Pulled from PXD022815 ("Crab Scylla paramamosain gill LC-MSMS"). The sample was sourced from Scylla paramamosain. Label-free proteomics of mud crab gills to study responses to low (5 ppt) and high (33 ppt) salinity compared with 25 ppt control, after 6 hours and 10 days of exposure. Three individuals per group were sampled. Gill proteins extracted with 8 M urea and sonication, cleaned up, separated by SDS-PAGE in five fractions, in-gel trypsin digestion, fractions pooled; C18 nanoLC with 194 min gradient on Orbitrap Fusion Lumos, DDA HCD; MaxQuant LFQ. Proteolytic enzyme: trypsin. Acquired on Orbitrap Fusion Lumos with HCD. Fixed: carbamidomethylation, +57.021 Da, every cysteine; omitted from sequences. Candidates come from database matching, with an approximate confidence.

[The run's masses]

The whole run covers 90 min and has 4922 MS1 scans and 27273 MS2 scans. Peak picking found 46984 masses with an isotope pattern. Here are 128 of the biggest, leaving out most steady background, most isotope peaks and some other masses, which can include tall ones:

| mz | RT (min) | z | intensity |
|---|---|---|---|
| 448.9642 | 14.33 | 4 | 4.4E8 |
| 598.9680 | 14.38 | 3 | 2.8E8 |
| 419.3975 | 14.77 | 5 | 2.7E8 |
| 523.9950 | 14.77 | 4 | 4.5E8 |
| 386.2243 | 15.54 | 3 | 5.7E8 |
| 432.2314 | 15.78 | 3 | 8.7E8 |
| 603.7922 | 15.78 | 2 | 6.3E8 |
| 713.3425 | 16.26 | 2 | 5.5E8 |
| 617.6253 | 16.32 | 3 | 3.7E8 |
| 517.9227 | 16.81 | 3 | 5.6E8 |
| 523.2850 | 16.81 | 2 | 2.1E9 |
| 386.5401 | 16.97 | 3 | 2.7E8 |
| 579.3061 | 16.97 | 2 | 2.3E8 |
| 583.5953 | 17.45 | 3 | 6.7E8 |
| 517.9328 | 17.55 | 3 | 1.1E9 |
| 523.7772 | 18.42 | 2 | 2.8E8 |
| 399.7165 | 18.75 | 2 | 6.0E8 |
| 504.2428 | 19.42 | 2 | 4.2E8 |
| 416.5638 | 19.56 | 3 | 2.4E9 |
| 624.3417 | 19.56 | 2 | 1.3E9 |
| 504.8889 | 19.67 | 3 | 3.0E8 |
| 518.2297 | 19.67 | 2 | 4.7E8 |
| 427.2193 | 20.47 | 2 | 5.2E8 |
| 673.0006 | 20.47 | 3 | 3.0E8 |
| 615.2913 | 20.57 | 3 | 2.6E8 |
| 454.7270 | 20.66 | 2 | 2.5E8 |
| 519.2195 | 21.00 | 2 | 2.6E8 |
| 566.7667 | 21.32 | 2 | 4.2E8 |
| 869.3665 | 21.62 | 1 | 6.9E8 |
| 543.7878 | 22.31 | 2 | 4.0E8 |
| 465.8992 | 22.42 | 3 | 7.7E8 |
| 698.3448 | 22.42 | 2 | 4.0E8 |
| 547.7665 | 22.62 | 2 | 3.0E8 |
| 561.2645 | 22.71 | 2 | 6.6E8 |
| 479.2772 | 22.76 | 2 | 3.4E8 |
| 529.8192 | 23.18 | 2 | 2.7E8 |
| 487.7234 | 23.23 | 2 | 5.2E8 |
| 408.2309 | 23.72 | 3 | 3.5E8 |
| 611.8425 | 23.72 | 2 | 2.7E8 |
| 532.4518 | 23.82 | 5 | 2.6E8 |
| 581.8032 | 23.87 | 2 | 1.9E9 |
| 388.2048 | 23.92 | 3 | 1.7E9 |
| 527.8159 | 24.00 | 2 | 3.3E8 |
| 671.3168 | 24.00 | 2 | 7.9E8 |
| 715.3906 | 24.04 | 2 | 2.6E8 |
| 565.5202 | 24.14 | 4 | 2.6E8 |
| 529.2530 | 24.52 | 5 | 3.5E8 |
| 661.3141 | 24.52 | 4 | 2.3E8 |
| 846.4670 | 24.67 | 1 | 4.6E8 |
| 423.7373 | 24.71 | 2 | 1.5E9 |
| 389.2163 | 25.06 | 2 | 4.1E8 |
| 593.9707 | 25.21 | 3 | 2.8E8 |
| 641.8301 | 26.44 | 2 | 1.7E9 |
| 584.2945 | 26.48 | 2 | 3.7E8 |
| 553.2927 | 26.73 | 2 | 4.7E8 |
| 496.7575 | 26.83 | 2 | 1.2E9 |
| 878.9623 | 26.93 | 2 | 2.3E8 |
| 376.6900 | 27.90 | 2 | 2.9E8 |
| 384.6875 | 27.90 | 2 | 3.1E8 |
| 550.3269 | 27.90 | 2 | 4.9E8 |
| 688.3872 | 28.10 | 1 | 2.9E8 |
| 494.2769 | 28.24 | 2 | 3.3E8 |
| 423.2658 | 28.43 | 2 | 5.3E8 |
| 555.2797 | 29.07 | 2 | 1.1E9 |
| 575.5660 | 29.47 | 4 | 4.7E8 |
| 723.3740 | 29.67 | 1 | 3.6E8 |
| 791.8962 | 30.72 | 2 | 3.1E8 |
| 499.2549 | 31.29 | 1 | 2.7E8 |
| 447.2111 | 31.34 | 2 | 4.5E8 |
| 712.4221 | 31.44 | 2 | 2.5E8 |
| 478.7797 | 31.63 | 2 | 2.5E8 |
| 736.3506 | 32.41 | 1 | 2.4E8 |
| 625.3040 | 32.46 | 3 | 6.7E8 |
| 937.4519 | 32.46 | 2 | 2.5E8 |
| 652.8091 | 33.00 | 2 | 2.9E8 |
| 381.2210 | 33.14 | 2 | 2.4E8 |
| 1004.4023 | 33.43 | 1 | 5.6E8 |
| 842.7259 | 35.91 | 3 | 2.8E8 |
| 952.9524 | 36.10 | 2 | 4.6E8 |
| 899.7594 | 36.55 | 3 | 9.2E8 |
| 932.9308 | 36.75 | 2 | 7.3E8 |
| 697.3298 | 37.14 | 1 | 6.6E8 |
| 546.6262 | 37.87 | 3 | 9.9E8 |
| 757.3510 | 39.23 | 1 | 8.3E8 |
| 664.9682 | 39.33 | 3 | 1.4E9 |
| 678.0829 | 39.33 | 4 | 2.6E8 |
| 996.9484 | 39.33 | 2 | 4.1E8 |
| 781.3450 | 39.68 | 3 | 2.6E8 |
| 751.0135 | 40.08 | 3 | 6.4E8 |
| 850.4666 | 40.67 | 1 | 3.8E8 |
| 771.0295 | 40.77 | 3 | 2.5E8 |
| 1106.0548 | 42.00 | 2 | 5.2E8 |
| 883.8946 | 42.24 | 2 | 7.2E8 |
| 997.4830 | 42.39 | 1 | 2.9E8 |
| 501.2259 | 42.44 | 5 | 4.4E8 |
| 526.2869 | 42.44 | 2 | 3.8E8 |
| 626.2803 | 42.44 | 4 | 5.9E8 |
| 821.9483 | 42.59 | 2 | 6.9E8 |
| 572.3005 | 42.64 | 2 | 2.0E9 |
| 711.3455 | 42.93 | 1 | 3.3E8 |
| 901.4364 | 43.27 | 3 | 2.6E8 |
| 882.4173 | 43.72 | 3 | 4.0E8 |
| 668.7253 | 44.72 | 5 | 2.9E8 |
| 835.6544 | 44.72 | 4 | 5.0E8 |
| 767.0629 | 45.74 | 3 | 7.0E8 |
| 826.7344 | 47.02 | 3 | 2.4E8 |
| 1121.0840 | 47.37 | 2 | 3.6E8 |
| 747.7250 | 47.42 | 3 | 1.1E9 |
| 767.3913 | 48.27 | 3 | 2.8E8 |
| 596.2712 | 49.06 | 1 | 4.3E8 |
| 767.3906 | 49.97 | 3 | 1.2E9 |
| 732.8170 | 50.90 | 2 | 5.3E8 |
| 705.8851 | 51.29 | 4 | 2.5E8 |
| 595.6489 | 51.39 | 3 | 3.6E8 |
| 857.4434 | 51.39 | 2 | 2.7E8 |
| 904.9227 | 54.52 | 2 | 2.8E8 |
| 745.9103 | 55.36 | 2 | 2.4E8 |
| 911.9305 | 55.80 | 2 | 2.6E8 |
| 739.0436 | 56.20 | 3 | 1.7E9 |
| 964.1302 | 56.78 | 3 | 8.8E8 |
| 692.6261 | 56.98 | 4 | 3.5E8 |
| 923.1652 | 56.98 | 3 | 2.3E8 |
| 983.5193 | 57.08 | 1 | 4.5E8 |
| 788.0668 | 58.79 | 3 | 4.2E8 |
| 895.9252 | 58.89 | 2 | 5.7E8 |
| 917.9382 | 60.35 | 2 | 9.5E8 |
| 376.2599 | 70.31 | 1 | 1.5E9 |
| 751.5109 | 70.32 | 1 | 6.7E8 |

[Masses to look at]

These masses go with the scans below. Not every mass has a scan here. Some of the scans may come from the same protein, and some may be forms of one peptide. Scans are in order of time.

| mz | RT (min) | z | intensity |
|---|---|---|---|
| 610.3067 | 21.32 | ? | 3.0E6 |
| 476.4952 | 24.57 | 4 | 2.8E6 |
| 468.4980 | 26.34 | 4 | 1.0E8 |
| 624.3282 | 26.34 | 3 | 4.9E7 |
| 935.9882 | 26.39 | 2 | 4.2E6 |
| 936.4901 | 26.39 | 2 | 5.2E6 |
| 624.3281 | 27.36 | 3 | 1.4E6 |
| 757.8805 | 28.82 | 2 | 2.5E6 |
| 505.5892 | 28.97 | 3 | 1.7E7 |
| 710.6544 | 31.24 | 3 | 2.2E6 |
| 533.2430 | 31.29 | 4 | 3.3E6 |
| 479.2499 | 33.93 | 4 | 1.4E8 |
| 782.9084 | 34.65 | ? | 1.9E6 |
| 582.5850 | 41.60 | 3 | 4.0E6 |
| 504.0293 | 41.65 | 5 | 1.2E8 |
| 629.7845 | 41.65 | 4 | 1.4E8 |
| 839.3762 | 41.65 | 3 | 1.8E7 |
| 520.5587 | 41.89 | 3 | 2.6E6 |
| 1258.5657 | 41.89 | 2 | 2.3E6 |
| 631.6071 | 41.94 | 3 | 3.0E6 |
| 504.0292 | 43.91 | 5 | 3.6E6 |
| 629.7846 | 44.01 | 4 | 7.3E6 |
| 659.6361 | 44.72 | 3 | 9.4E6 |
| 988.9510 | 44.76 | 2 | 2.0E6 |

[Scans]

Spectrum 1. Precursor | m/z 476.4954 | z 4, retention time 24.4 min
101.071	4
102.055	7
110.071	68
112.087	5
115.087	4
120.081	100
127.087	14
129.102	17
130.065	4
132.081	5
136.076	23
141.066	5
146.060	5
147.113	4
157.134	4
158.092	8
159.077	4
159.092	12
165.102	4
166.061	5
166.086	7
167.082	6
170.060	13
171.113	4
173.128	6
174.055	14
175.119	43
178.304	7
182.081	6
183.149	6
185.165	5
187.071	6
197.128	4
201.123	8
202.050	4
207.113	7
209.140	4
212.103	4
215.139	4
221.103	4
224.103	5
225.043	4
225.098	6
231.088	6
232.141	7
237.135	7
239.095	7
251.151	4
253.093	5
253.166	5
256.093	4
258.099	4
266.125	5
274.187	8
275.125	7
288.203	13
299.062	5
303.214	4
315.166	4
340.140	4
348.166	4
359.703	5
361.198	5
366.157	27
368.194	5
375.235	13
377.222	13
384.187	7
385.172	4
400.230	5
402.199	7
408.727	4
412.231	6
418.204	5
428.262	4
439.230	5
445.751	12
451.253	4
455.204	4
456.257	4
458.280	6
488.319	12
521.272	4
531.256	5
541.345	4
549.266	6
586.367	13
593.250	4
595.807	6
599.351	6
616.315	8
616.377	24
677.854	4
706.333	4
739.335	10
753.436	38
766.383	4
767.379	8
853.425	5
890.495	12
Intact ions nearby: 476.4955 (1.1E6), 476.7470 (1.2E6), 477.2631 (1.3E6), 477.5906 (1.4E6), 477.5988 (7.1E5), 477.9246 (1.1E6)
Peak labels:
m/z 101.071: immonium Q
m/z 102.055: immonium E
m/z 110.071: immonium H
m/z 112.087: immonium R-NH3
m/z 120.081: immonium F
m/z 158.092: y1-NH3+
m/z 159.077: int GE-CO
m/z 159.092: immonium W
m/z 173.128: int TV-CO
m/z 175.119: y1+
m/z 187.071: int GE
m/z 197.128: int LT-H2O
m/z 201.123: int TV
m/z 209.140: int VH-CO
m/z 215.139: int LT
m/z 237.135: int VH
m/z 266.125: int HQ
m/z 274.187: y2+
m/z 275.125: int HH
m/z 315.166: b3+
m/z 375.235: y3+
m/z 377.222: y6++
m/z 385.172: b4-NH3+
m/z 402.199: b4+
m/z 445.751: y7++
m/z 455.204: int W(diox)VH
m/z 488.319: y4+
m/z 521.272: a5+
m/z 531.256: b5-H2O+
m/z 549.266: b5+
m/z 595.807: y9-NH3++
m/z 599.351: y5-NH3+
m/z 616.377: y5+
m/z 677.854: y10++
m/z 753.436: y6+
m/z 890.495: y7+
Proposed sequence: KGESFFW(diox)VHHQLTVR - 0.85
Protein: Tyrosinase copper-binding domain-containing protein (O3P69_015363, A0AAW0T582)

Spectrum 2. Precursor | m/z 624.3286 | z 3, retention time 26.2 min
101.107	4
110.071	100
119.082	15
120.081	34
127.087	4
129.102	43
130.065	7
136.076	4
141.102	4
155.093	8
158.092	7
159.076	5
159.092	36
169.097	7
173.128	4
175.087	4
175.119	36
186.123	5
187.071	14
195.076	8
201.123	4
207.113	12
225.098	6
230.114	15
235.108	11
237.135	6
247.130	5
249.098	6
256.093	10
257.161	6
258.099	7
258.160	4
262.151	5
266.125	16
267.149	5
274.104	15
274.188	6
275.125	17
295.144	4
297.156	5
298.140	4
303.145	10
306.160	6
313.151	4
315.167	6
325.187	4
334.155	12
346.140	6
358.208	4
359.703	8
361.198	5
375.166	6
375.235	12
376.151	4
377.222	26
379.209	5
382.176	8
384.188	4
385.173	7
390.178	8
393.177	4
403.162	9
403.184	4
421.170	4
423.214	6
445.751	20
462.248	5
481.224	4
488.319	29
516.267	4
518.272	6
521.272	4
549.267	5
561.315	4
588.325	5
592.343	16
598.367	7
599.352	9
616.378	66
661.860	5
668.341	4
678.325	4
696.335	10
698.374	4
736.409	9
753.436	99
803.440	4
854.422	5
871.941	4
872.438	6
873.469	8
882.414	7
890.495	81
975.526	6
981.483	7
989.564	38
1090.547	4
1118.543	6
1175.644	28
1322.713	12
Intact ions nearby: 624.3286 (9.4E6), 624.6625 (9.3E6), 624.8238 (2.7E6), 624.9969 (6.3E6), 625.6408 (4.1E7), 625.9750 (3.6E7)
Compared with scan 1, the neutral mass is about 31.99 Da lighter. Shared peaks include that scan's y2+, y3+, y4+, y5+, y6+, y6++, y7+ and y7++. Shifted by that mass, divided by the ion's charge: that scan's y10++ to 661.860.
Peak labels:
m/z 101.107: a1+
m/z 110.071: immonium H
m/z 120.081: immonium F
m/z 158.092: y1-NH3+
m/z 159.076: int GE-CO
m/z 159.092: immonium W
m/z 169.097: b2-NH3+
m/z 173.128: int TV-CO
m/z 175.119: y1+
m/z 186.123: b2+
m/z 187.071: int GE
m/z 201.123: int TV
m/z 207.113: int SF-CO
m/z 235.108: int SF
m/z 237.135: int VH
m/z 247.130: int HH-CO
m/z 256.093: int GES-H2O
m/z 257.161: y2-NH3+
m/z 266.125: int HQ
m/z 267.149: int FF-CO
m/z 274.104: int GES
m/z 274.188: y2+
m/z 275.125: int HH
m/z 295.144: int FF
m/z 297.156: b3-H2O+
m/z 298.140: b3-NH3+
m/z 306.160: int FW-CO
m/z 315.167: b3+
m/z 334.155: int FW
m/z 358.208: y3-NH3+
m/z 375.235: y3+
m/z 377.222: y6++
m/z 379.209: int HQL
m/z 382.176: int SFF
m/z 384.188: b4-H2O+
m/z 385.173: b4-NH3+
m/z 403.184: int HHQ
m/z 421.170: int GESF
m/z 423.214: int WVH
m/z 445.751: y7++
m/z 481.224: int FFW
m/z 488.319: y4+
m/z 516.267: int HHQL
m/z 521.272: a5+
m/z 549.267: b5+
m/z 588.325: y9++
m/z 598.367: y5-H2O+
m/z 599.352: y5-NH3+
m/z 616.378: y5+
m/z 661.860: y10++
m/z 668.341: a6+
m/z 678.325: b6-H2O+
m/z 696.335: b6+
m/z 736.409: y6-NH3+
m/z 753.436: y6+
m/z 854.422: a7+
m/z 871.941: y14++
m/z 872.438: y14++ iso1
m/z 873.469: y7-NH3+
m/z 882.414: b7+
m/z 890.495: y7+
m/z 981.483: b8+
m/z 989.564: y8+
m/z 1090.547: a9+
m/z 1118.543: b9+
m/z 1175.644: y9+
m/z 1322.713: y10+
Proposed sequence: KGESFFWVHHQLTVR - 0.99
Protein: Tyrosinase copper-binding domain-containing protein (O3P69_015363, A0AAW0T582)

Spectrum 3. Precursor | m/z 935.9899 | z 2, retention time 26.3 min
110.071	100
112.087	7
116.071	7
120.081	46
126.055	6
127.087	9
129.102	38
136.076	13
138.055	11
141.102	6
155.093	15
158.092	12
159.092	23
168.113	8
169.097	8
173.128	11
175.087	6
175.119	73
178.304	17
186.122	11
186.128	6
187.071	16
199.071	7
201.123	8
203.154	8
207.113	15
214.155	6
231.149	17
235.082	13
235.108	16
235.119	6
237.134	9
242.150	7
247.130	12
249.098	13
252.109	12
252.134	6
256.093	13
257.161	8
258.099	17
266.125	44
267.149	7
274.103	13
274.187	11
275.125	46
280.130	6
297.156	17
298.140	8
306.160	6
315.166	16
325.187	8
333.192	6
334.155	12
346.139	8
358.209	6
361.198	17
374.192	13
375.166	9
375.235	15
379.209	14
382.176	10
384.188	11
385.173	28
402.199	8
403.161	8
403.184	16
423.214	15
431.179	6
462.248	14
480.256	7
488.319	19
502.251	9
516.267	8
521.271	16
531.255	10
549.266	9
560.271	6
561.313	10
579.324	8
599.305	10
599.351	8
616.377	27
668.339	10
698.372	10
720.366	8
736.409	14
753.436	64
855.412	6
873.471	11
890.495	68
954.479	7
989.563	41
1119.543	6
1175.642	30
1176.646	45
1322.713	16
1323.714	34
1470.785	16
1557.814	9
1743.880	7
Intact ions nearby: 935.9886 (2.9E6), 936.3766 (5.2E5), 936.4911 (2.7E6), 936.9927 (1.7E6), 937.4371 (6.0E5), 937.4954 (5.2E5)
The same neutral mass as scan 2, at another charge and at about the same time. Shared peaks include that scan's y3+, y4+, y5+, y6+, y7+, y8+, y9+ and y10+.
Peak labels:
m/z 110.071: immonium H
m/z 112.087: immonium R-NH3
m/z 120.081: immonium F
m/z 158.092: y1-NH3+
m/z 159.092: immonium W
m/z 168.113: b2-H2O+
m/z 169.097: b2-NH3+
m/z 173.128: int TV-CO
m/z 175.119: y1+
m/z 186.122: b2+
m/z 187.071: int GE
m/z 201.123: int TV
m/z 207.113: int SF-CO
m/z 214.155: int QL-CO
m/z 235.108: int SF
m/z 237.134: int VH
m/z 242.150: int QL
m/z 247.130: int HH-CO
m/z 256.093: int GES-H2O
m/z 257.161: y2-NH3+
m/z 266.125: int HQ
m/z 274.103: int GES
m/z 274.187: y2+
m/z 275.125: int HH
m/z 297.156: b3-H2O+
m/z 298.140: b3-NH3+
m/z 306.160: int FW-CO
m/z 315.166: b3+
m/z 334.155: int FW
m/z 358.209: y3-NH3+
m/z 374.192: int VHH
m/z 375.235: y3+
m/z 379.209: int HQL
m/z 382.176: int SFF
m/z 384.188: b4-H2O+
m/z 385.173: b4-NH3+
m/z 402.199: b4+
m/z 403.184: int HHQ
m/z 423.214: int WVH
m/z 480.256: int HQLT
m/z 488.319: y4+
m/z 502.251: int VHHQ
m/z 516.267: int HHQL
m/z 521.271: a5+
m/z 531.255: b5-H2O+
m/z 549.266: b5+
m/z 560.271: int WVHH
m/z 579.324: y9-H2O++
m/z 599.351: y5-NH3+
m/z 616.377: y5+
m/z 736.409: y6-NH3+
m/z 753.436: y6+
m/z 873.471: y7-NH3+
m/z 890.495: y7+
m/z 989.563: y8+
m/z 1175.642: y9+
m/z 1322.713: y10+
Proposed sequence: KGESFFWVHHQLTVR - 0.99
Protein: Tyrosinase copper-binding domain-containing protein (O3P69_015363, A0AAW0T582)

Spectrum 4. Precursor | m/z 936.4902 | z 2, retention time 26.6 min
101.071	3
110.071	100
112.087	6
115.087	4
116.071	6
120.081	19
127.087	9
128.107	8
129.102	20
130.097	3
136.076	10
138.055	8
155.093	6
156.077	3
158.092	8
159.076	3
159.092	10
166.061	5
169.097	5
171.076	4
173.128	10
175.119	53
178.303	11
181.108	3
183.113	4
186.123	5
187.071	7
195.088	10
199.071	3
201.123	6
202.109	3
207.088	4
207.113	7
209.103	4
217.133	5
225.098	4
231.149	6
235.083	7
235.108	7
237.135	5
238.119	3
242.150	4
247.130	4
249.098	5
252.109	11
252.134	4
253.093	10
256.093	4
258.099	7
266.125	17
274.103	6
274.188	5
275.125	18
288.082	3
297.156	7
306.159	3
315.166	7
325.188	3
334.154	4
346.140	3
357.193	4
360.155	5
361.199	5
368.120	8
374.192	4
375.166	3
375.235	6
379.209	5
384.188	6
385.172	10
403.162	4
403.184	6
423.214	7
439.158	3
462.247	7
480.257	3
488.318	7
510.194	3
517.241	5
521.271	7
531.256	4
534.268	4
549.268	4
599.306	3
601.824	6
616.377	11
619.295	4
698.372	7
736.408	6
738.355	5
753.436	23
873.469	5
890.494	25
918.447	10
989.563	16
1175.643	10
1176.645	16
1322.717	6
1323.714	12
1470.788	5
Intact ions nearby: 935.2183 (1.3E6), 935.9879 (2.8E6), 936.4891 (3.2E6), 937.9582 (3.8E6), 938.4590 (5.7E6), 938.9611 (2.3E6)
Peak labels:
m/z 101.071: immonium Q
m/z 110.071: immonium H
m/z 112.087: immonium R-NH3
m/z 120.081: immonium F
m/z 158.092: y1-NH3+
m/z 159.076: int GE-CO
m/z 159.092: immonium W
m/z 169.097: b2-NH3+
m/z 173.128: int TV-CO
m/z 175.119: y1+
m/z 183.113: int TV-H2O
m/z 186.123: b2+
m/z 187.071: int GE
m/z 201.123: int TV
m/z 207.113: int SF-CO
m/z 235.108: int SF
m/z 237.135: int VH
m/z 242.150: int QL
m/z 247.130: int HH-CO
m/z 256.093: int GES-H2O
m/z 266.125: int HQ
m/z 274.103: int GES
m/z 274.188: y2+
m/z 275.125: int HH
m/z 297.156: b3-H2O+
m/z 306.159: int FW-CO
m/z 315.166: b3+
m/z 334.154: int FW
m/z 374.192: int VHH
m/z 375.235: y3+
m/z 379.209: int HQL
m/z 384.188: b4-H2O+
m/z 385.172: b4-NH3+
m/z 403.184: int HHQ
m/z 423.214: int WVH
m/z 480.257: int HQLT
m/z 488.318: y4+
m/z 521.271: a5+
m/z 531.256: b5-H2O+
m/z 549.268: b5+
m/z 616.377: y5+
m/z 619.295: b10-H2O++
m/z 736.408: y6-NH3+
m/z 753.436: y6+
m/z 873.469: y7-NH3+
m/z 890.494: y7+
m/z 989.563: y8+
m/z 1175.643: y9+
m/z 1176.645: y9+ iso1
m/z 1322.717: y10+
m/z 1323.714: y10+ iso1
Proposed sequence: KGESFFWVHHQLTVR selected as M+1 - 0.99
Protein: Tyrosinase copper-binding domain-containing protein (O3P69_015363, A0AAW0T582)

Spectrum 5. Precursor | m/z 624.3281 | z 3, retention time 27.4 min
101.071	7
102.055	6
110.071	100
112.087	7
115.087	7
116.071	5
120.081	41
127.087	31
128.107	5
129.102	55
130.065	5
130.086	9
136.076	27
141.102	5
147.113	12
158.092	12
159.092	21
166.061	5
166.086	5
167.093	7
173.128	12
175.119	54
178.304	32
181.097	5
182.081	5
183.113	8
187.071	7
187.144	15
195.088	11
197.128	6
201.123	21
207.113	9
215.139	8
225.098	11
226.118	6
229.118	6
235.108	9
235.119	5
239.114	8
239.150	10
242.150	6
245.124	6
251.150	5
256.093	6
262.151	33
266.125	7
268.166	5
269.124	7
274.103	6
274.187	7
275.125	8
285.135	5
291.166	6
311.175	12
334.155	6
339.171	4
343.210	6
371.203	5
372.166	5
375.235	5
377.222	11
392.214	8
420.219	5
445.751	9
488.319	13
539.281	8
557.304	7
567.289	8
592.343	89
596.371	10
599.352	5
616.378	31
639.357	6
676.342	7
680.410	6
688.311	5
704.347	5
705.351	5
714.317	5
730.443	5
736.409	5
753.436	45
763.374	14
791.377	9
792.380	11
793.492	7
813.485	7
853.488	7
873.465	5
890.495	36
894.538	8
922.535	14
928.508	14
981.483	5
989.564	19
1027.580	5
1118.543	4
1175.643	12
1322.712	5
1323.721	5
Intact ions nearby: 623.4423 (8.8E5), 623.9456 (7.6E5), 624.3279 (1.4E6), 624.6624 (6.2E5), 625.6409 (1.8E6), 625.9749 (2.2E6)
Same precursor as scan 2. Shared peaks include that scan's y5+, y6+, y6++, y7+, y7++, y8+, y9+ and y10+.
Peak labels:
m/z 101.071: immonium Q
m/z 102.055: immonium E
m/z 110.071: immonium H
m/z 112.087: immonium R-NH3
m/z 120.081: immonium F
m/z 158.092: y1-NH3+
m/z 159.092: immonium W
m/z 175.119: y1+
m/z 256.093: int GES-H2O
m/z 274.103: int GES
m/z 274.187: y2+
m/z 375.235: y3+
m/z 377.222: y6++
m/z 445.751: y7++
m/z 488.319: y4+
m/z 599.352: y5-NH3+
m/z 616.378: y5+
m/z 736.409: y6-NH3+
m/z 753.436: y6+
m/z 873.465: y7-NH3+
m/z 890.495: y7+
m/z 981.483: b8+
m/z 989.564: y8+
m/z 1118.543: b9+
m/z 1175.643: y9+
m/z 1322.712: y10+
m/z 1323.721: y10+ iso1
Proposed sequence: KGESFFWVHHQLTVR - 0.99
Protein: Tyrosinase copper-binding domain-containing protein (O3P69_015363, A0AAW0T582)

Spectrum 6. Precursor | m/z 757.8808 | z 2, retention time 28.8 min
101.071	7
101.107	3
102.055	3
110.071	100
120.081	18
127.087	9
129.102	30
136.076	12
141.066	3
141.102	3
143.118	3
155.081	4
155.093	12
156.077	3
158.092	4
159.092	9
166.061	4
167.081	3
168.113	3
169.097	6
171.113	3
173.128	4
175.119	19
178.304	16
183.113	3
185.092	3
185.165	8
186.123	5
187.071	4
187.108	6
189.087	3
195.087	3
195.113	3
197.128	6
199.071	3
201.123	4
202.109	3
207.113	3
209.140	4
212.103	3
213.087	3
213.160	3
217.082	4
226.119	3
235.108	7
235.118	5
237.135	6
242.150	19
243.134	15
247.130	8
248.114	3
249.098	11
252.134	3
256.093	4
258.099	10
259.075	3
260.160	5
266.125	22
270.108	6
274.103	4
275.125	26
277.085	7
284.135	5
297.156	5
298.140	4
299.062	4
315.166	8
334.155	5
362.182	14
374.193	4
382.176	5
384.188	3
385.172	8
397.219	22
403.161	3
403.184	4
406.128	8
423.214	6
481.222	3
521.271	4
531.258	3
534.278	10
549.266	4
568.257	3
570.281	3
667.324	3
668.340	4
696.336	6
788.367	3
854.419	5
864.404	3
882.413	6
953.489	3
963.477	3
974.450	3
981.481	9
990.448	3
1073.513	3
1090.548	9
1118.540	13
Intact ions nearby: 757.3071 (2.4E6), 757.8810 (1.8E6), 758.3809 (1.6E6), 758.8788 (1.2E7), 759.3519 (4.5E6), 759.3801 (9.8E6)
Compared with scan 5, this peptide measures about 356.22 Da lighter. Shared peaks include that scan's b8+ and b9+. Moved by the same mass: that scan's y5+ to 260.160 (y2+ here), y6+ to 397.219 (y3+ here), y7+ to 534.278 (y4+ here).
Peak labels:
m/z 101.071: immonium Q
m/z 101.107: a1+
m/z 102.055: immonium E
m/z 110.071: immonium H
m/z 120.081: immonium F
m/z 159.092: immonium W
m/z 168.113: b2-H2O+
m/z 169.097: b2-NH3+
m/z 186.123: b2+
m/z 242.150: y2-H2O+
m/z 243.134: y2-NH3+
m/z 256.093: int GES-H2O
m/z 260.160: y2+
m/z 274.103: int GES
m/z 297.156: b3-H2O+
m/z 298.140: b3-NH3+
m/z 315.166: b3+
m/z 374.193: int VHH
m/z 382.176: int SFF
m/z 384.188: b4-H2O+
m/z 385.172: b4-NH3+
m/z 397.219: y3+
m/z 403.184: int HHQ
m/z 423.214: int WVH
m/z 481.222: int FFW
m/z 521.271: a5+
m/z 531.258: b5-H2O+
m/z 534.278: y4+
m/z 549.266: b5+
m/z 568.257: int SFFW
m/z 570.281: int FWVH
m/z 668.340: a6+
m/z 696.336: b6+
m/z 854.419: a7+
m/z 864.404: b7-H2O+
m/z 882.413: b7+
m/z 953.489: a8+
m/z 963.477: b8-H2O+
m/z 981.481: b8+
m/z 1090.548: a9+
m/z 1118.540: b9+
Proposed sequence: KGESFFWVHHQL - 0.99
Protein: Tyrosinase copper-binding domain-containing protein (O3P69_015363, A0AAW0T582)

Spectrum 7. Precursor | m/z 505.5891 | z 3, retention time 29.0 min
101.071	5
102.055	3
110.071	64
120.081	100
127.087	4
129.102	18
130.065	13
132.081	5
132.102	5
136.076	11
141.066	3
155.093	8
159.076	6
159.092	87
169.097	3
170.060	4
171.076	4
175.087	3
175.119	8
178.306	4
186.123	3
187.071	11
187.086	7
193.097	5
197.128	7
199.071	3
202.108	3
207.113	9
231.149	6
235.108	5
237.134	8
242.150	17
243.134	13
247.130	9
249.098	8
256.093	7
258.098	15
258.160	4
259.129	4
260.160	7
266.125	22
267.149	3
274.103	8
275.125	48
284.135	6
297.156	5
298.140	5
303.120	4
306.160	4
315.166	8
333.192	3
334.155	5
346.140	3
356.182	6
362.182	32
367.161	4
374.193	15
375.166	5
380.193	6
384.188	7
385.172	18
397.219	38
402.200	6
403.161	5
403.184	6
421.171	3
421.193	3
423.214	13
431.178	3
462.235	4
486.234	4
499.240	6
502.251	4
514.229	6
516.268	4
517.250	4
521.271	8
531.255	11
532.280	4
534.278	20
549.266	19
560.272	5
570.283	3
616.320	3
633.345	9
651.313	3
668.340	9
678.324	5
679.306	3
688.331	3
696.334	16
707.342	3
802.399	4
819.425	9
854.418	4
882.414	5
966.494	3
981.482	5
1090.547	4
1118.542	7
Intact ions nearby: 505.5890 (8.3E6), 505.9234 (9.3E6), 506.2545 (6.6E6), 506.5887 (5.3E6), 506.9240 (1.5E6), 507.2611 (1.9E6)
Same neutral mass as scan 6, in a different charge state and at about the same time. Shared peaks include that scan's b5+, b6+, b7+, b8+, b9+, y2+, y3+ and y4+.
Peak labels:
m/z 101.071: immonium Q
m/z 102.055: immonium E
m/z 110.071: immonium H
m/z 120.081: immonium F
m/z 132.102: y1+
m/z 159.076: int GE-CO
m/z 159.092: immonium W
m/z 169.097: b2-NH3+
m/z 186.123: b2+
m/z 187.071: int GE
m/z 207.113: int SF-CO
m/z 235.108: int SF
m/z 237.134: int VH
m/z 242.150: y2-H2O+
m/z 243.134: y2-NH3+
m/z 247.130: int HH-CO
m/z 256.093: int GES-H2O
m/z 259.129: y4-NH3++
m/z 260.160: y2+
m/z 266.125: int HQ
m/z 274.103: int GES
m/z 275.125: int HH
m/z 297.156: b3-H2O+
m/z 298.140: b3-NH3+
m/z 306.160: int FW-CO
m/z 315.166: b3+
m/z 334.155: int FW
m/z 374.193: int VHH
m/z 380.193: y3-NH3+
m/z 384.188: b4-H2O+
m/z 385.172: b4-NH3+
m/z 397.219: y3+
m/z 402.200: b4+
m/z 403.184: int HHQ
m/z 421.171: int GESF
m/z 423.214: int WVH
m/z 502.251: int VHHQ
m/z 516.268: y4-H2O+
m/z 517.250: y4-NH3+
m/z 521.271: a5+
m/z 531.255: b5-H2O+
m/z 534.278: y4+
m/z 549.266: b5+
m/z 560.272: int WVHH
m/z 570.283: int FWVH
m/z 616.320: y5-NH3+
m/z 633.345: y5+
m/z 668.340: a6+
m/z 678.324: b6-H2O+
m/z 679.306: b6-NH3+
m/z 696.334: b6+
m/z 802.399: y6-NH3+
m/z 819.425: y6+
m/z 854.418: a7+
m/z 882.414: b7+
m/z 966.494: y7+
m/z 981.482: b8+
m/z 1090.547: a9+
m/z 1118.542: b9+
Proposed sequence: KGESFFWVHHQL - 0.99
Protein: Tyrosinase copper-binding domain-containing protein (O3P69_015363, A0AAW0T582)

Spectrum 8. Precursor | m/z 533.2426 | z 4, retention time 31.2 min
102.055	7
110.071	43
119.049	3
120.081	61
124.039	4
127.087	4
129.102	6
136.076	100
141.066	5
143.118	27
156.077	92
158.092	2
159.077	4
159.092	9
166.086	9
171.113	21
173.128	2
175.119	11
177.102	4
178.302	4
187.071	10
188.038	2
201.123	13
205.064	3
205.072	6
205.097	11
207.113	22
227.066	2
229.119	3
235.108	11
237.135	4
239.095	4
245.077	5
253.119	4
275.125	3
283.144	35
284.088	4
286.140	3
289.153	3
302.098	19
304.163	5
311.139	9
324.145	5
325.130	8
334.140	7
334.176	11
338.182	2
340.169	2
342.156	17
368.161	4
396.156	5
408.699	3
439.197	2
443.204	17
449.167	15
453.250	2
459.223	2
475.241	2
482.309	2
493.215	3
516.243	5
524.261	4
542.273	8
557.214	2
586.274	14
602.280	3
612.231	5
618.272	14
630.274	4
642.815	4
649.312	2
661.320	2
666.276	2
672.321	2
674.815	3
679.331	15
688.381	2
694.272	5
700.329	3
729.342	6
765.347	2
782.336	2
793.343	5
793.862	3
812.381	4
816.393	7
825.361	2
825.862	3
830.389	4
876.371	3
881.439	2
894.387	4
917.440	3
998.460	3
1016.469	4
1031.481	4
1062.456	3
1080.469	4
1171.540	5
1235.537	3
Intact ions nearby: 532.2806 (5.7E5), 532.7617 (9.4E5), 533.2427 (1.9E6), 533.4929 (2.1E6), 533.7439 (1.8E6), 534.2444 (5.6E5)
Peak labels:
m/z 102.055: immonium E
m/z 110.071: immonium H
m/z 120.081: immonium F
m/z 136.076: immonium Y
m/z 143.118: a2+
m/z 156.077: y1+
m/z 159.077: int GE-CO
m/z 159.092: immonium W
m/z 171.113: b2+
m/z 173.128: int VT-CO
m/z 177.102: int FG-CO
m/z 187.071: int GE
m/z 201.123: int VT
m/z 205.064: int GM(ox)
m/z 205.097: int FG
m/z 207.113: int AY-CO
m/z 227.066: int ED-H2O
m/z 229.119: int DI
m/z 235.108: int AY
m/z 237.135: int HV
m/z 245.077: int ED
m/z 275.125: int HH
m/z 283.144: int YF-CO
m/z 284.088: int GED-H2O
m/z 286.140: int DIG
m/z 302.098: int GED
m/z 311.139: int YF
m/z 324.145: y2-H2O+
m/z 334.140: int FGE
m/z 334.176: b3+
m/z 338.182: int HVT
m/z 340.169: y5++
m/z 342.156: y2+
m/z 368.161: int YFG
m/z 408.699: y6++
m/z 439.197: int AYFG
m/z 443.204: y3+
m/z 449.167: int FGED
m/z 459.223: y7++
m/z 475.241: int THHV
m/z 516.243: y8++
m/z 524.261: y4-H2O+
m/z 542.273: y4+
m/z 586.274: y10-CH4SO++
m/z 618.272: y10++
m/z 642.815: y11-CH4SO++
m/z 661.320: y5-H2O+
m/z 674.815: y11++
m/z 679.331: y5+
m/z 782.336: b7+
m/z 816.393: y6+
m/z 825.361: y14++
m/z 825.862: y14++ iso1
m/z 917.440: y7+
m/z 1031.481: y8+
m/z 1171.540: y10-CH4SO+
m/z 1235.537: y10+
Proposed sequence: VAYFGEDIGM(ox)NTHHVTWH - 0.99
Protein: Tyrosinase copper-binding domain-containing protein (O3P69_015363, A0AAW0T582)

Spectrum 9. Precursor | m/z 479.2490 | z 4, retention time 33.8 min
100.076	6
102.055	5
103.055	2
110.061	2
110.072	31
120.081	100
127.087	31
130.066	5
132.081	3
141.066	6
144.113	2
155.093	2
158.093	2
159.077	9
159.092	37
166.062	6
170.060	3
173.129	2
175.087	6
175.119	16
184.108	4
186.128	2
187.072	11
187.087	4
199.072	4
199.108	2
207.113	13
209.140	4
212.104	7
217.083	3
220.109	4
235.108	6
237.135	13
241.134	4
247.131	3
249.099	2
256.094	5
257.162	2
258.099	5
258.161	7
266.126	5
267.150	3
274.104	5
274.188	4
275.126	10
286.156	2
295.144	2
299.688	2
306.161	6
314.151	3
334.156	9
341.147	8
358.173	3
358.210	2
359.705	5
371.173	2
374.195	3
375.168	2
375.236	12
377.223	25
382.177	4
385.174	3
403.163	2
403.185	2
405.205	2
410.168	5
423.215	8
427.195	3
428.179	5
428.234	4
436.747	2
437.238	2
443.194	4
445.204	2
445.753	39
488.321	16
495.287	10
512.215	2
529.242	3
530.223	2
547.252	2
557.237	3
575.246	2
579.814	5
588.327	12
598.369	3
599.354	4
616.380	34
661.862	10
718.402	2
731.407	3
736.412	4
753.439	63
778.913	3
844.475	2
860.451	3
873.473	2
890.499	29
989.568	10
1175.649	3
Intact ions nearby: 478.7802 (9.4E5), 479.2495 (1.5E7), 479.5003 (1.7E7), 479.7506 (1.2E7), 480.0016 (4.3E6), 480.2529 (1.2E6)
Relative to scan 3, the neutral mass is about 43.00 Da heavier. Recurring here: scan 3's y2+, y3+, y4+, y5+, y6+, y7+, y8+ and y9+. Shifted by that mass: scan 3's b3+ to 358.173, b4+ to 445.204.
Peak labels:
m/z 102.055: immonium E
m/z 110.072: immonium H
m/z 120.081: immonium F
m/z 144.113: a1+
m/z 158.093: y1-NH3+
m/z 159.077: int GE-CO
m/z 159.092: immonium W
m/z 175.119: y1+
m/z 187.072: int GE
m/z 199.072: int ES-H2O
m/z 207.113: int SF-CO
m/z 209.140: int VH-CO
m/z 212.104: b2-NH3+
m/z 217.083: int ES
m/z 235.108: int SF
m/z 237.135: int VH
m/z 247.131: int HH-CO
m/z 256.094: int GES-H2O
m/z 257.162: y2-NH3+
m/z 258.161: int WV-CO
m/z 266.126: int HQ
m/z 267.150: int FF-CO
m/z 274.104: int GES
m/z 274.188: y2+
m/z 275.126: int HH
m/z 286.156: int WV
m/z 295.144: int FF
m/z 299.688: y5-H2O++
m/z 306.161: int FW-CO
m/z 334.156: int FW
m/z 341.147: b3-NH3+
m/z 358.173: b3+
m/z 358.210: y3-NH3+
m/z 374.195: int VHH
m/z 375.236: y3+
m/z 377.223: y6++
m/z 382.177: int SFF
m/z 403.185: int HHQ
m/z 423.215: int WVH
m/z 427.195: b4-H2O+
m/z 428.179: b4-NH3+
m/z 436.747: y7-H2O++
m/z 437.238: y7-NH3++
m/z 445.204: b4+
m/z 445.753: y7++
m/z 488.321: y4+
m/z 495.287: y8++
m/z 575.246: b5-NH3+
m/z 579.814: y9-NH3++
m/z 588.327: y9++
m/z 598.369: y5-H2O+
m/z 599.354: y5-NH3+
m/z 616.380: y5+
m/z 661.862: y10++
m/z 736.412: y6-NH3+
m/z 753.439: y6+
m/z 778.913: y12++
m/z 873.473: y7-NH3+
m/z 890.499: y7+
m/z 989.568: y8+
m/z 1175.649: y9+
Proposed sequence: (carb)-KGESFFWVHHQLTVR - 0.80; else K(carb)GESFFWVHHQLTVR - 0.05
Localization is not certain.
Protein: Tyrosinase copper-binding domain-containing protein (O3P69_015363, A0AAW0T582)

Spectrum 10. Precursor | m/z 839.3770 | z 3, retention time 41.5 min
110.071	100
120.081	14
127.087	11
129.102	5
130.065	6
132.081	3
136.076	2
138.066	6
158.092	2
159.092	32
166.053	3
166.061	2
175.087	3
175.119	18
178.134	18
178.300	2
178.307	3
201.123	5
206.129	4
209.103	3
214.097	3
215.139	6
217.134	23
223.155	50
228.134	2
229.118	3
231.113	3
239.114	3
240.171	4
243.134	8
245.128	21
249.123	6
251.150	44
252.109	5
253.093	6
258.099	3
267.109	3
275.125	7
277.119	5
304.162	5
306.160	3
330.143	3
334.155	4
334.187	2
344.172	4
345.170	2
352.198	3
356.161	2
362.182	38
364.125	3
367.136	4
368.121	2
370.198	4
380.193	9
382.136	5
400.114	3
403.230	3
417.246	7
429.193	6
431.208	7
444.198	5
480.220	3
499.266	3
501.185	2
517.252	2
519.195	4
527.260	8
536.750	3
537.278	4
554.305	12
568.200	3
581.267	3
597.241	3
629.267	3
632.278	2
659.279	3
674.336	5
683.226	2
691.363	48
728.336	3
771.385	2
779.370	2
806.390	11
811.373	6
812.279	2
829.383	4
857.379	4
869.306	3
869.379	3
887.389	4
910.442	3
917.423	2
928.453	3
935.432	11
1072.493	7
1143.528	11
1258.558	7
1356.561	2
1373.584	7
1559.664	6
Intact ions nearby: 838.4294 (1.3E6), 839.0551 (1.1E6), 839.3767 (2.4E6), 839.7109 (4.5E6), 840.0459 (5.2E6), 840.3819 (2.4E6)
Peak labels:
m/z 110.071: immonium H
m/z 120.081: immonium F
m/z 158.092: y1-NH3+
m/z 159.092: immonium W
m/z 175.119: y1+
m/z 209.103: int AH
m/z 215.139: int LE-CO
m/z 217.134: int FP-CO
m/z 223.155: a2+
m/z 239.114: int HE-CO
m/z 243.134: int LE
m/z 245.128: int FP
m/z 249.123: int EF-CO
m/z 251.150: b2+
m/z 253.093: int DH
m/z 267.109: int HE
m/z 275.125: int HH
m/z 277.119: int EF
m/z 304.162: y2+
m/z 306.160: int FW-CO
m/z 334.155: int FW
m/z 352.198: a3+
m/z 362.182: b3-H2O+
m/z 364.125: int HED-H2O
m/z 380.193: b3+
m/z 382.136: int HED
m/z 417.246: y3+
m/z 431.208: int PFW
m/z 499.266: a4+
m/z 517.252: int HHIE
m/z 519.195: int HEDH
m/z 527.260: b4+
m/z 536.750: y8++
m/z 537.278: y4-NH3+
m/z 554.305: y4+
m/z 674.336: y5-NH3+
m/z 691.363: y5+
m/z 771.385: b6+
m/z 806.390: y6+
m/z 917.423: y7-H2O+
m/z 935.432: y7+
m/z 1072.493: y8+
m/z 1258.558: b9+
m/z 1356.561: y11-NH3+
m/z 1373.584: b10+
m/z 1559.664: y12+
Proposed sequence: HLEFPFWWDDAHEDHHIER - 0.99
Protein: Tyrosinase copper-binding domain-containing protein (O3P69_015363, A0AAW0T582)

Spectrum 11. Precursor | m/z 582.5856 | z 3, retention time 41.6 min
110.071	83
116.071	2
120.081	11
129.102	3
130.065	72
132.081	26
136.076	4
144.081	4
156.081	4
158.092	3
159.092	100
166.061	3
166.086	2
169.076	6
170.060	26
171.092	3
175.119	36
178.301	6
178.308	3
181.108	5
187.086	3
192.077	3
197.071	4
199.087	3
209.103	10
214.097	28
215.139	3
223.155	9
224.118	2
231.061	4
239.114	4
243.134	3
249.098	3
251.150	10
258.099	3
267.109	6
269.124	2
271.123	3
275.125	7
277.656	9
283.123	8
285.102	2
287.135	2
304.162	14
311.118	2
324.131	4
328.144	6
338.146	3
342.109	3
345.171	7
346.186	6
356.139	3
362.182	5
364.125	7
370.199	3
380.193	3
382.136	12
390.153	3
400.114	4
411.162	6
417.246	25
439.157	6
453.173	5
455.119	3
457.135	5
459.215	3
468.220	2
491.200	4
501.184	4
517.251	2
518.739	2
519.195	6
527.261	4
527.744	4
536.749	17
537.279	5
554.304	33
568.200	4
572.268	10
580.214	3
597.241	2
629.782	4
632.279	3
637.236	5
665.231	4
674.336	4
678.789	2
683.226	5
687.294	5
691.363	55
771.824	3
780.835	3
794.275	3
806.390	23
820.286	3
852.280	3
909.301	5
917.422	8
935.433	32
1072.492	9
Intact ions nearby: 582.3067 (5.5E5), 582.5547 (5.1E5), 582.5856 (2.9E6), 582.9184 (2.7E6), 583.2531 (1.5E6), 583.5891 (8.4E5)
Relative to scan 10, this peptide measures about 770.37 Da lighter. Recurring here: that scan's y2+, y3+, y4+, y5+, y6+, y7+, y8+ and y8++.
Peak labels:
m/z 110.071: immonium H
m/z 158.092: y1-NH3+
m/z 159.092: immonium W
m/z 175.119: y1+
m/z 181.108: int AH-CO
m/z 209.103: int AH
m/z 215.139: int IE-CO
m/z 223.155: int HI-CO
m/z 231.061: int DD
m/z 239.114: int HE-CO
m/z 243.134: int IE
m/z 249.098: int HE-H2O
m/z 251.150: int HI
m/z 267.109: int HE
m/z 275.125: int HH
m/z 277.656: y4++
m/z 287.135: y2-NH3+
m/z 304.162: y2+
m/z 324.131: int DAH
m/z 338.146: int AHE
m/z 345.171: a2+
m/z 346.186: y5++
m/z 362.182: int HIE-H2O
m/z 364.125: int HED-H2O
m/z 380.193: int HIE
m/z 382.136: int HED
m/z 390.153: int DHH
m/z 417.246: y3+
m/z 439.157: int DDAH
m/z 453.173: int DAHE
m/z 459.215: y7-H2O++
m/z 468.220: y7++
m/z 517.251: int HHIE
m/z 519.195: b8-H2O++
m/z 527.744: y8-H2O++
m/z 536.749: y8++
m/z 537.279: y4-NH3+
m/z 554.304: y4+
m/z 572.268: y9++
m/z 629.782: y10++
m/z 674.336: y5-NH3+
m/z 687.294: y11++
m/z 691.363: y5+
m/z 771.824: y12-NH3++
m/z 806.390: y6+
m/z 917.422: y7-H2O+
m/z 935.433: y7+
m/z 1072.492: y8+
Proposed sequence: WWDDAHEDHHIER - 0.99
Protein: Tyrosinase copper-binding domain-containing protein (O3P69_015363, A0AAW0T582)

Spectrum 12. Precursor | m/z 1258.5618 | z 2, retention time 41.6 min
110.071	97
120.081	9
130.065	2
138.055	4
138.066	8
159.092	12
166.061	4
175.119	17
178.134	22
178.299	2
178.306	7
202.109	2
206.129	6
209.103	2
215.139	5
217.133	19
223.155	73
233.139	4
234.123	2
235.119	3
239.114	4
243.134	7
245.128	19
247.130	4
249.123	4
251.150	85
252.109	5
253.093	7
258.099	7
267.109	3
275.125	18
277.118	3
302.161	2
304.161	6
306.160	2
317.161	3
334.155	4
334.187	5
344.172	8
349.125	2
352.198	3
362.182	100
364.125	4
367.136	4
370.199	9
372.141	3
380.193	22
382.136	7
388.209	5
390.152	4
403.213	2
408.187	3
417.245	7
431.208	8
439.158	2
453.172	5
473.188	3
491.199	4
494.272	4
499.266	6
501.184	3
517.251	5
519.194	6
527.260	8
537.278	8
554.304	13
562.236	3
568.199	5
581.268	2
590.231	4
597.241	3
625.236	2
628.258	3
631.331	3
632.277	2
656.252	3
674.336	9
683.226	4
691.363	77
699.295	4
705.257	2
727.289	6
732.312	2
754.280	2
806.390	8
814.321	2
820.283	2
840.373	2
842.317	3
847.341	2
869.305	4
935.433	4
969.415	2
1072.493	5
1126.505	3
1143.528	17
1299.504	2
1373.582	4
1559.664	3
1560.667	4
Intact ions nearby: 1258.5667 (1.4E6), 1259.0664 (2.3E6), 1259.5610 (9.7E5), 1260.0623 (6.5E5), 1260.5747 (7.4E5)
Same neutral mass as scan 10, in a different charge state and at about the same time. Recurring here: scan 10's y2+, y3+, y4+, y5+, y6+, y7+, y8+ and y12+.
Peak labels:
m/z 110.071: immonium H
m/z 120.081: immonium F
m/z 159.092: immonium W
m/z 175.119: y1+
m/z 209.103: int AH
m/z 215.139: int LE-CO
m/z 217.133: int FP-CO
m/z 223.155: a2+
m/z 233.139: b2-H2O+
m/z 239.114: int HE-CO
m/z 243.134: int LE
m/z 245.128: int FP
m/z 247.130: int HH-CO
m/z 249.123: int EF-CO
m/z 251.150: b2+
m/z 253.093: int DH
m/z 267.109: int HE
m/z 275.125: int HH
m/z 277.118: int EF
m/z 304.161: y2+
m/z 306.160: int FW-CO
m/z 334.155: int FW
m/z 352.198: a3+
m/z 362.182: b3-H2O+
m/z 364.125: int HED-H2O
m/z 380.193: b3+
m/z 382.136: int HED
m/z 388.209: int HHI
m/z 390.152: int DHH
m/z 417.245: y3+
m/z 431.208: int PFW
m/z 439.158: int DDAH
m/z 453.172: int DAHE
m/z 499.266: a4+
m/z 517.251: int HHIE
m/z 519.194: int HEDH
m/z 527.260: b4+
m/z 537.278: y4-NH3+
m/z 554.304: y4+
m/z 674.336: y5-NH3+
m/z 691.363: y5+
m/z 732.312: int PFWWD
m/z 806.390: y6+
m/z 847.341: int PFWWDD
m/z 935.433: y7+
m/z 1072.493: y8+
m/z 1126.505: y9-NH3+
m/z 1373.582: b10+
m/z 1559.664: y12+
m/z 1560.667: y12+ iso1
Proposed sequence: HLEFPFWWDDAHEDHHIER - 0.99
Protein: Tyrosinase copper-binding domain-containing protein (O3P69_015363, A0AAW0T582)

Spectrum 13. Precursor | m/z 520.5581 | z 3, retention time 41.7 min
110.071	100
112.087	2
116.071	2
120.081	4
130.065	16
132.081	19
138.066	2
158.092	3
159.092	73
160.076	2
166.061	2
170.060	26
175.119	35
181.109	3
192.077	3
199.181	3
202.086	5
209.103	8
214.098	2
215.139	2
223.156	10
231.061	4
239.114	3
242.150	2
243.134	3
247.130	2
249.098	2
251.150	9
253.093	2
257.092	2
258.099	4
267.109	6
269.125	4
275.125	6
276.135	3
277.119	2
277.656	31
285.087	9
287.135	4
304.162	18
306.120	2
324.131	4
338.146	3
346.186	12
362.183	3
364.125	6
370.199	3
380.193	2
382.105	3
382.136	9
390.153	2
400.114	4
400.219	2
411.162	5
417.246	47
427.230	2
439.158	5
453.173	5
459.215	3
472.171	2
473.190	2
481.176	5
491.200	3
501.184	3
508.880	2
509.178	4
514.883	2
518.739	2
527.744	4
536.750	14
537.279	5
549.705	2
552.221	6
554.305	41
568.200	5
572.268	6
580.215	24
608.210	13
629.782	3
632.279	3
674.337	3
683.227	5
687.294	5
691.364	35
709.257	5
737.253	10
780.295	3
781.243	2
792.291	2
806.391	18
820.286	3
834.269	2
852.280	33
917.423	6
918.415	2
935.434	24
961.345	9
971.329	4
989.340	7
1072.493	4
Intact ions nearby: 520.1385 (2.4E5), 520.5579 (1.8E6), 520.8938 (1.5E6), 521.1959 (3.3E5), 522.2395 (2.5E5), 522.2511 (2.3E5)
Against scan 11, the neutral mass is about 186.08 Da lighter. The peaks in common include that scan's y5++, y6+, y7+, y8+, y8++, y9++, y10++ and y11++.
Peak labels:
m/z 110.071: immonium H
m/z 112.087: immonium R-NH3
m/z 158.092: y1-NH3+
m/z 159.092: immonium W
m/z 175.119: y1+
m/z 181.109: int AH-CO
m/z 209.103: int AH
m/z 215.139: int IE-CO
m/z 223.156: int HI-CO
m/z 231.061: int DD
m/z 239.114: int HE-CO
m/z 243.134: int IE
m/z 247.130: int HH-CO
m/z 249.098: int HE-H2O
m/z 251.150: int HI
m/z 253.093: int DH
m/z 267.109: int HE
m/z 275.125: int HH
m/z 277.656: y4++
m/z 287.135: y2-NH3+
m/z 304.162: y2+
m/z 324.131: int DAH
m/z 338.146: int AHE
m/z 346.186: y5++
m/z 362.183: int HIE-H2O
m/z 364.125: int HED-H2O
m/z 380.193: int HIE
m/z 382.136: int HED
m/z 390.153: int DHH
m/z 400.219: y3-NH3+
m/z 417.246: y3+
m/z 439.158: int DDAH
m/z 453.173: int DAHE
m/z 459.215: y7-H2O++
m/z 514.883: precursor-NH3+++
m/z 527.744: y8-H2O++
m/z 536.750: y8++
m/z 537.279: y4-NH3+
m/z 554.305: y4+
m/z 572.268: y9++
m/z 629.782: y10++
m/z 674.337: y5-NH3+
m/z 687.294: y11++
m/z 691.364: y5+
m/z 806.391: y6+
m/z 917.423: y7-H2O+
m/z 918.415: y7-NH3+
m/z 935.434: y7+
m/z 1072.493: y8+
Proposed sequence: WDDAHEDHHIER - 0.99
Protein: Tyrosinase copper-binding domain-containing protein (O3P69_015363, A0AAW0T582)

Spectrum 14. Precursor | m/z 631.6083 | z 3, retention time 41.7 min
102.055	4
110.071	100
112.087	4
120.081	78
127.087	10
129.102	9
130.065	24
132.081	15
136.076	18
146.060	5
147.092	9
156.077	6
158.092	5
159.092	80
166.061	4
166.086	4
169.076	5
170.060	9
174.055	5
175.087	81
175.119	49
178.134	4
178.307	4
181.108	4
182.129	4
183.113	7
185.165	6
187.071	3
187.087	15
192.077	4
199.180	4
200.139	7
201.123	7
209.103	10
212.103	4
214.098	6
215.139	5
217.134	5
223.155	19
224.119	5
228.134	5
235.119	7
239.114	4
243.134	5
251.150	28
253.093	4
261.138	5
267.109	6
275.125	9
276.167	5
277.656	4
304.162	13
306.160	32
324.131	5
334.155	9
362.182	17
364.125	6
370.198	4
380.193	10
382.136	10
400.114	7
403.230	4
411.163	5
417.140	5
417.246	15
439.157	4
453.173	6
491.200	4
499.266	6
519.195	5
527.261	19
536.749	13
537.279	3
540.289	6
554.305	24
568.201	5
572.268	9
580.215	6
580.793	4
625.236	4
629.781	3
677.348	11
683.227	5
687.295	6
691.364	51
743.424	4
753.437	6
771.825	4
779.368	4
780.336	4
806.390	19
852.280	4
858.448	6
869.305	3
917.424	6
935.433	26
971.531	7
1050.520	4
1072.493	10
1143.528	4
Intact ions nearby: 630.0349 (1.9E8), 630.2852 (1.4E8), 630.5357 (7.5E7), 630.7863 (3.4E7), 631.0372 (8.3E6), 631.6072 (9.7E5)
Compared with scan 11, the neutral mass is about 147.07 Da heavier. Recurring here: scan 11's y5+, y6+, y7+, y8+, y8++, y9++, y10++ and y11++.
Peak labels:
m/z 102.055: immonium E
m/z 110.071: immonium H
m/z 112.087: immonium R-NH3
m/z 120.081: immonium F
m/z 158.092: y1-NH3+
m/z 159.092: immonium W
m/z 175.119: y1+
m/z 181.108: int AH-CO
m/z 187.071: int DA
m/z 209.103: int AH
m/z 215.139: int IE-CO
m/z 223.155: int HI-CO
m/z 239.114: int HE-CO
m/z 243.134: int IE
m/z 251.150: int HI
m/z 253.093: int DH
m/z 267.109: int HE
m/z 275.125: int HH
m/z 277.656: y4++
m/z 304.162: y2+
m/z 306.160: a2+
m/z 324.131: int DAH
m/z 334.155: b2+
m/z 362.182: int HIE-H2O
m/z 364.125: int HED-H2O
m/z 380.193: int HIE
m/z 382.136: int HED
m/z 417.140: int WDD
m/z 417.246: y3+
m/z 439.157: int DDAH
m/z 453.173: int DAHE
m/z 519.195: int HEDH
m/z 536.749: y8++
m/z 537.279: y4-NH3+
m/z 554.305: y4+
m/z 572.268: y9++
m/z 629.781: y10++
m/z 687.295: y11++
m/z 691.364: y5+
m/z 771.825: y12-NH3++
m/z 780.336: y12++
m/z 806.390: y6+
m/z 917.424: y7-H2O+
m/z 935.433: y7+
m/z 1072.493: y8+
m/z 1143.528: y9+
Proposed sequence: FWWDDAHEDHHIER - 0.99
Protein: Tyrosinase copper-binding domain-containing protein (O3P69_015363, A0AAW0T582)

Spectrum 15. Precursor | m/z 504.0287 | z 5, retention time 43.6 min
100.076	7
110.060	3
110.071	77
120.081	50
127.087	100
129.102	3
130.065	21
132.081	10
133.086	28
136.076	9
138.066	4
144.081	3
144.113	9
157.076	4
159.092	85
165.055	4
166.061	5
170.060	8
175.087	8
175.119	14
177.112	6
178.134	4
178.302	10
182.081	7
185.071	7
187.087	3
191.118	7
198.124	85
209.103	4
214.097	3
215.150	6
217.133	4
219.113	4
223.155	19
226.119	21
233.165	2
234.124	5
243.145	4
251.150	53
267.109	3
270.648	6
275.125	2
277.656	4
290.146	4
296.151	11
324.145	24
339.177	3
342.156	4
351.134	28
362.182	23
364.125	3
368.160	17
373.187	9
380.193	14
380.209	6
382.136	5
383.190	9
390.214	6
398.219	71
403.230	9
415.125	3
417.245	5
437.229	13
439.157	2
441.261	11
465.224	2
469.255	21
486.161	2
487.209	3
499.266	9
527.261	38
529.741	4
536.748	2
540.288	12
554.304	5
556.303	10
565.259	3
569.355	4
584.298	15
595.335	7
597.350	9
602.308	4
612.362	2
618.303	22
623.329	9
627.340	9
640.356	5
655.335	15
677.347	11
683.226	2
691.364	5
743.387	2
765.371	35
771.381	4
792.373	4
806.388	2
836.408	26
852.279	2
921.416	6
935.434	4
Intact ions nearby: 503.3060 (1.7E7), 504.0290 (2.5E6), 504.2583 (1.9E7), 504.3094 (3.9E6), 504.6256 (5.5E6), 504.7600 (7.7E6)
The same neutral mass as scan 12, at another charge, but 2 min later. Shared peaks include that scan's b3+, b4+, y1+, y3+, y4+, y5+, y6+ and y7+.
Peak labels:
m/z 110.071: immonium H
m/z 120.081: immonium F
m/z 159.092: immonium W
m/z 175.119: y1+
m/z 223.155: a2+
m/z 251.150: b2+
m/z 277.656: y4++
m/z 362.182: b3-H2O+
m/z 364.125: int HED-H2O
m/z 380.193: b3+
m/z 382.136: int HED
m/z 417.245: y3+
m/z 439.157: int DDAH
m/z 499.266: a4+
m/z 527.261: b4+
m/z 536.748: y8++
m/z 554.304: y4+
m/z 691.364: y5+
m/z 743.387: a6+
m/z 771.381: b6+
m/z 806.388: y6+
m/z 935.434: y7+
Proposed sequence: HLEFPFWWDDAHEDHHIER - 0.99
Protein: Tyrosinase copper-binding domain-containing protein (O3P69_015363, A0AAW0T582)

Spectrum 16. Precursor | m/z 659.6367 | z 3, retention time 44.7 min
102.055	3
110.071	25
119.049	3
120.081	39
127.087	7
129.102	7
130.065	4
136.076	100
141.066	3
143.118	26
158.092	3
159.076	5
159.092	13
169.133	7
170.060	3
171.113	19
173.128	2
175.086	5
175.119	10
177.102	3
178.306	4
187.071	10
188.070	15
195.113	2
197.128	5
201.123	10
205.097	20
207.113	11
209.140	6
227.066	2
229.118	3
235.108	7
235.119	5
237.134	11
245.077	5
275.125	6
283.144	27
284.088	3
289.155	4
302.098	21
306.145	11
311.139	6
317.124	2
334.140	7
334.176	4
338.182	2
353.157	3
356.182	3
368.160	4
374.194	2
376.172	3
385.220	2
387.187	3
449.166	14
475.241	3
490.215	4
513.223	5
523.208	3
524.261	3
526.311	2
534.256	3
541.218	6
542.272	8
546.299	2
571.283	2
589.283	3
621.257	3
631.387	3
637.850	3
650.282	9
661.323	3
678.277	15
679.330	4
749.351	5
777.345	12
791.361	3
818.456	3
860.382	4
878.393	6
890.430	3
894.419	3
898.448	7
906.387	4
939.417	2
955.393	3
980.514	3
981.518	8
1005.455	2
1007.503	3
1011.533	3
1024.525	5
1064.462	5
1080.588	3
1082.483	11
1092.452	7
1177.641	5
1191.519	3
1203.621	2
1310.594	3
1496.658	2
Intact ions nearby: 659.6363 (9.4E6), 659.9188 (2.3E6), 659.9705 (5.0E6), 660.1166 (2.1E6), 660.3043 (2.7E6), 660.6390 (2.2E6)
Against scan 8, this peptide measures about 153.05 Da lighter. The peaks in common include that scan's b2+ and b3+. Moved by the same mass: scan 8's y10+ to 1082.483 (y9+ here).
Peak labels:
m/z 102.055: immonium E
m/z 110.071: immonium H
m/z 120.081: immonium F
m/z 136.076: immonium Y
m/z 143.118: a2+
m/z 159.076: int GE-CO
m/z 159.092: immonium W
m/z 171.113: b2+
m/z 173.128: int VT-CO
m/z 187.071: int GE
m/z 201.123: int VT
m/z 205.097: y1+
m/z 207.113: int AY-CO
m/z 209.140: int HV-CO
m/z 227.066: int ED-H2O
m/z 229.118: int DI
m/z 235.108: int AY
m/z 237.134: int HV
m/z 245.077: int ED
m/z 275.125: int HH
m/z 283.144: int YF-CO
m/z 284.088: int GED-H2O
m/z 302.098: int GED
m/z 306.145: y2+
m/z 311.139: int YF
m/z 334.140: int FGE
m/z 334.176: b3+
m/z 338.182: int HVT
m/z 353.157: int NTH
m/z 368.160: int YFG
m/z 374.194: int HHV
m/z 376.172: int THH
m/z 449.166: int FGED
m/z 475.241: int THHV
m/z 490.215: int NTHH
m/z 524.261: y4-H2O+
m/z 542.272: y4+
m/z 589.283: y10-H2O++
m/z 661.323: y5-H2O+
m/z 679.330: y5+
m/z 878.393: b16-NH3++
m/z 894.419: y7+
m/z 939.417: y16++
m/z 1082.483: y9+
m/z 1310.594: y11+
m/z 1496.658: y13+
Proposed sequence: VAYFGEDIGMNTHHVTW - 0.99
Protein: Tyrosinase copper-binding domain-containing protein (O3P69_015363, A0AAW0T582)

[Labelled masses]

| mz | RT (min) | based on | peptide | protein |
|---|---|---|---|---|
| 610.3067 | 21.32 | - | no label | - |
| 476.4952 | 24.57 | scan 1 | KGESFFW(diox)VHHQLTVR | Tyrosinase copper-binding domain-containing protein (A0AAW0T582) |
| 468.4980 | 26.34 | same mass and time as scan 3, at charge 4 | KGESFFWVHHQLTVR | Tyrosinase copper-binding domain-containing protein (A0AAW0T582) |
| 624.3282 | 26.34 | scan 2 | KGESFFWVHHQLTVR | Tyrosinase copper-binding domain-containing protein (A0AAW0T582) |
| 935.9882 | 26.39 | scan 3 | KGESFFWVHHQLTVR | Tyrosinase copper-binding domain-containing protein (A0AAW0T582) |
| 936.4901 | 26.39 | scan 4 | KGESFFWVHHQLTVR selected as M+1 | Tyrosinase copper-binding domain-containing protein (A0AAW0T582) |
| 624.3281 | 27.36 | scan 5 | KGESFFWVHHQLTVR | Tyrosinase copper-binding domain-containing protein (A0AAW0T582) |
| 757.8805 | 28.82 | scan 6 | KGESFFWVHHQL | Tyrosinase copper-binding domain-containing protein (A0AAW0T582) |
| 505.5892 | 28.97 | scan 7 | KGESFFWVHHQL | Tyrosinase copper-binding domain-containing protein (A0AAW0T582) |
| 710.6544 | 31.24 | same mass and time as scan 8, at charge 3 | VAYFGEDIGM(ox)NTHHVTWH | Tyrosinase copper-binding domain-containing protein (A0AAW0T582) |
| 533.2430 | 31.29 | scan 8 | VAYFGEDIGM(ox)NTHHVTWH | Tyrosinase copper-binding domain-containing protein (A0AAW0T582) |
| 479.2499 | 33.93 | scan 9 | (carb)-KGESFFWVHHQLTVR (site uncertain) | Tyrosinase copper-binding domain-containing protein (A0AAW0T582) |
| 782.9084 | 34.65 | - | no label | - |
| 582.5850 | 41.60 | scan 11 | WWDDAHEDHHIER | Tyrosinase copper-binding domain-containing protein (A0AAW0T582) |
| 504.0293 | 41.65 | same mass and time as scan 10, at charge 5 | HLEFPFWWDDAHEDHHIER | Tyrosinase copper-binding domain-containing protein (A0AAW0T582) |
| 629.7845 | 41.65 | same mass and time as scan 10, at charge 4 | HLEFPFWWDDAHEDHHIER | Tyrosinase copper-binding domain-containing protein (A0AAW0T582) |
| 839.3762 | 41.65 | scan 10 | HLEFPFWWDDAHEDHHIER | Tyrosinase copper-binding domain-containing protein (A0AAW0T582) |
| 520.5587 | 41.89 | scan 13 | WDDAHEDHHIER | Tyrosinase copper-binding domain-containing protein (A0AAW0T582) |
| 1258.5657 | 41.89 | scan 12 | HLEFPFWWDDAHEDHHIER | Tyrosinase copper-binding domain-containing protein (A0AAW0T582) |
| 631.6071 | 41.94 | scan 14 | FWWDDAHEDHHIER | Tyrosinase copper-binding domain-containing protein (A0AAW0T582) |
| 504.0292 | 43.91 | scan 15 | HLEFPFWWDDAHEDHHIER | Tyrosinase copper-binding domain-containing protein (A0AAW0T582) |
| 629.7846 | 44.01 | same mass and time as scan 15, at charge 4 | HLEFPFWWDDAHEDHHIER | Tyrosinase copper-binding domain-containing protein (A0AAW0T582) |
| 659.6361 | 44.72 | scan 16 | VAYFGEDIGMNTHHVTW | Tyrosinase copper-binding domain-containing protein (A0AAW0T582) |
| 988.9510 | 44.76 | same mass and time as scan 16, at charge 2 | VAYFGEDIGMNTHHVTW | Tyrosinase copper-binding domain-containing protein (A0AAW0T582) |

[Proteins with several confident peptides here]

- Scans 1, 2, 3, 4, 5, 6, 7, 8, 9, 10, 11, 12, 13, 14, 15 and 16: 8 peptides of Tyrosinase copper-binding domain-containing protein (O3P69_015363, A0AAW0T582). These scans cover residues 203-253 of its 676 residues.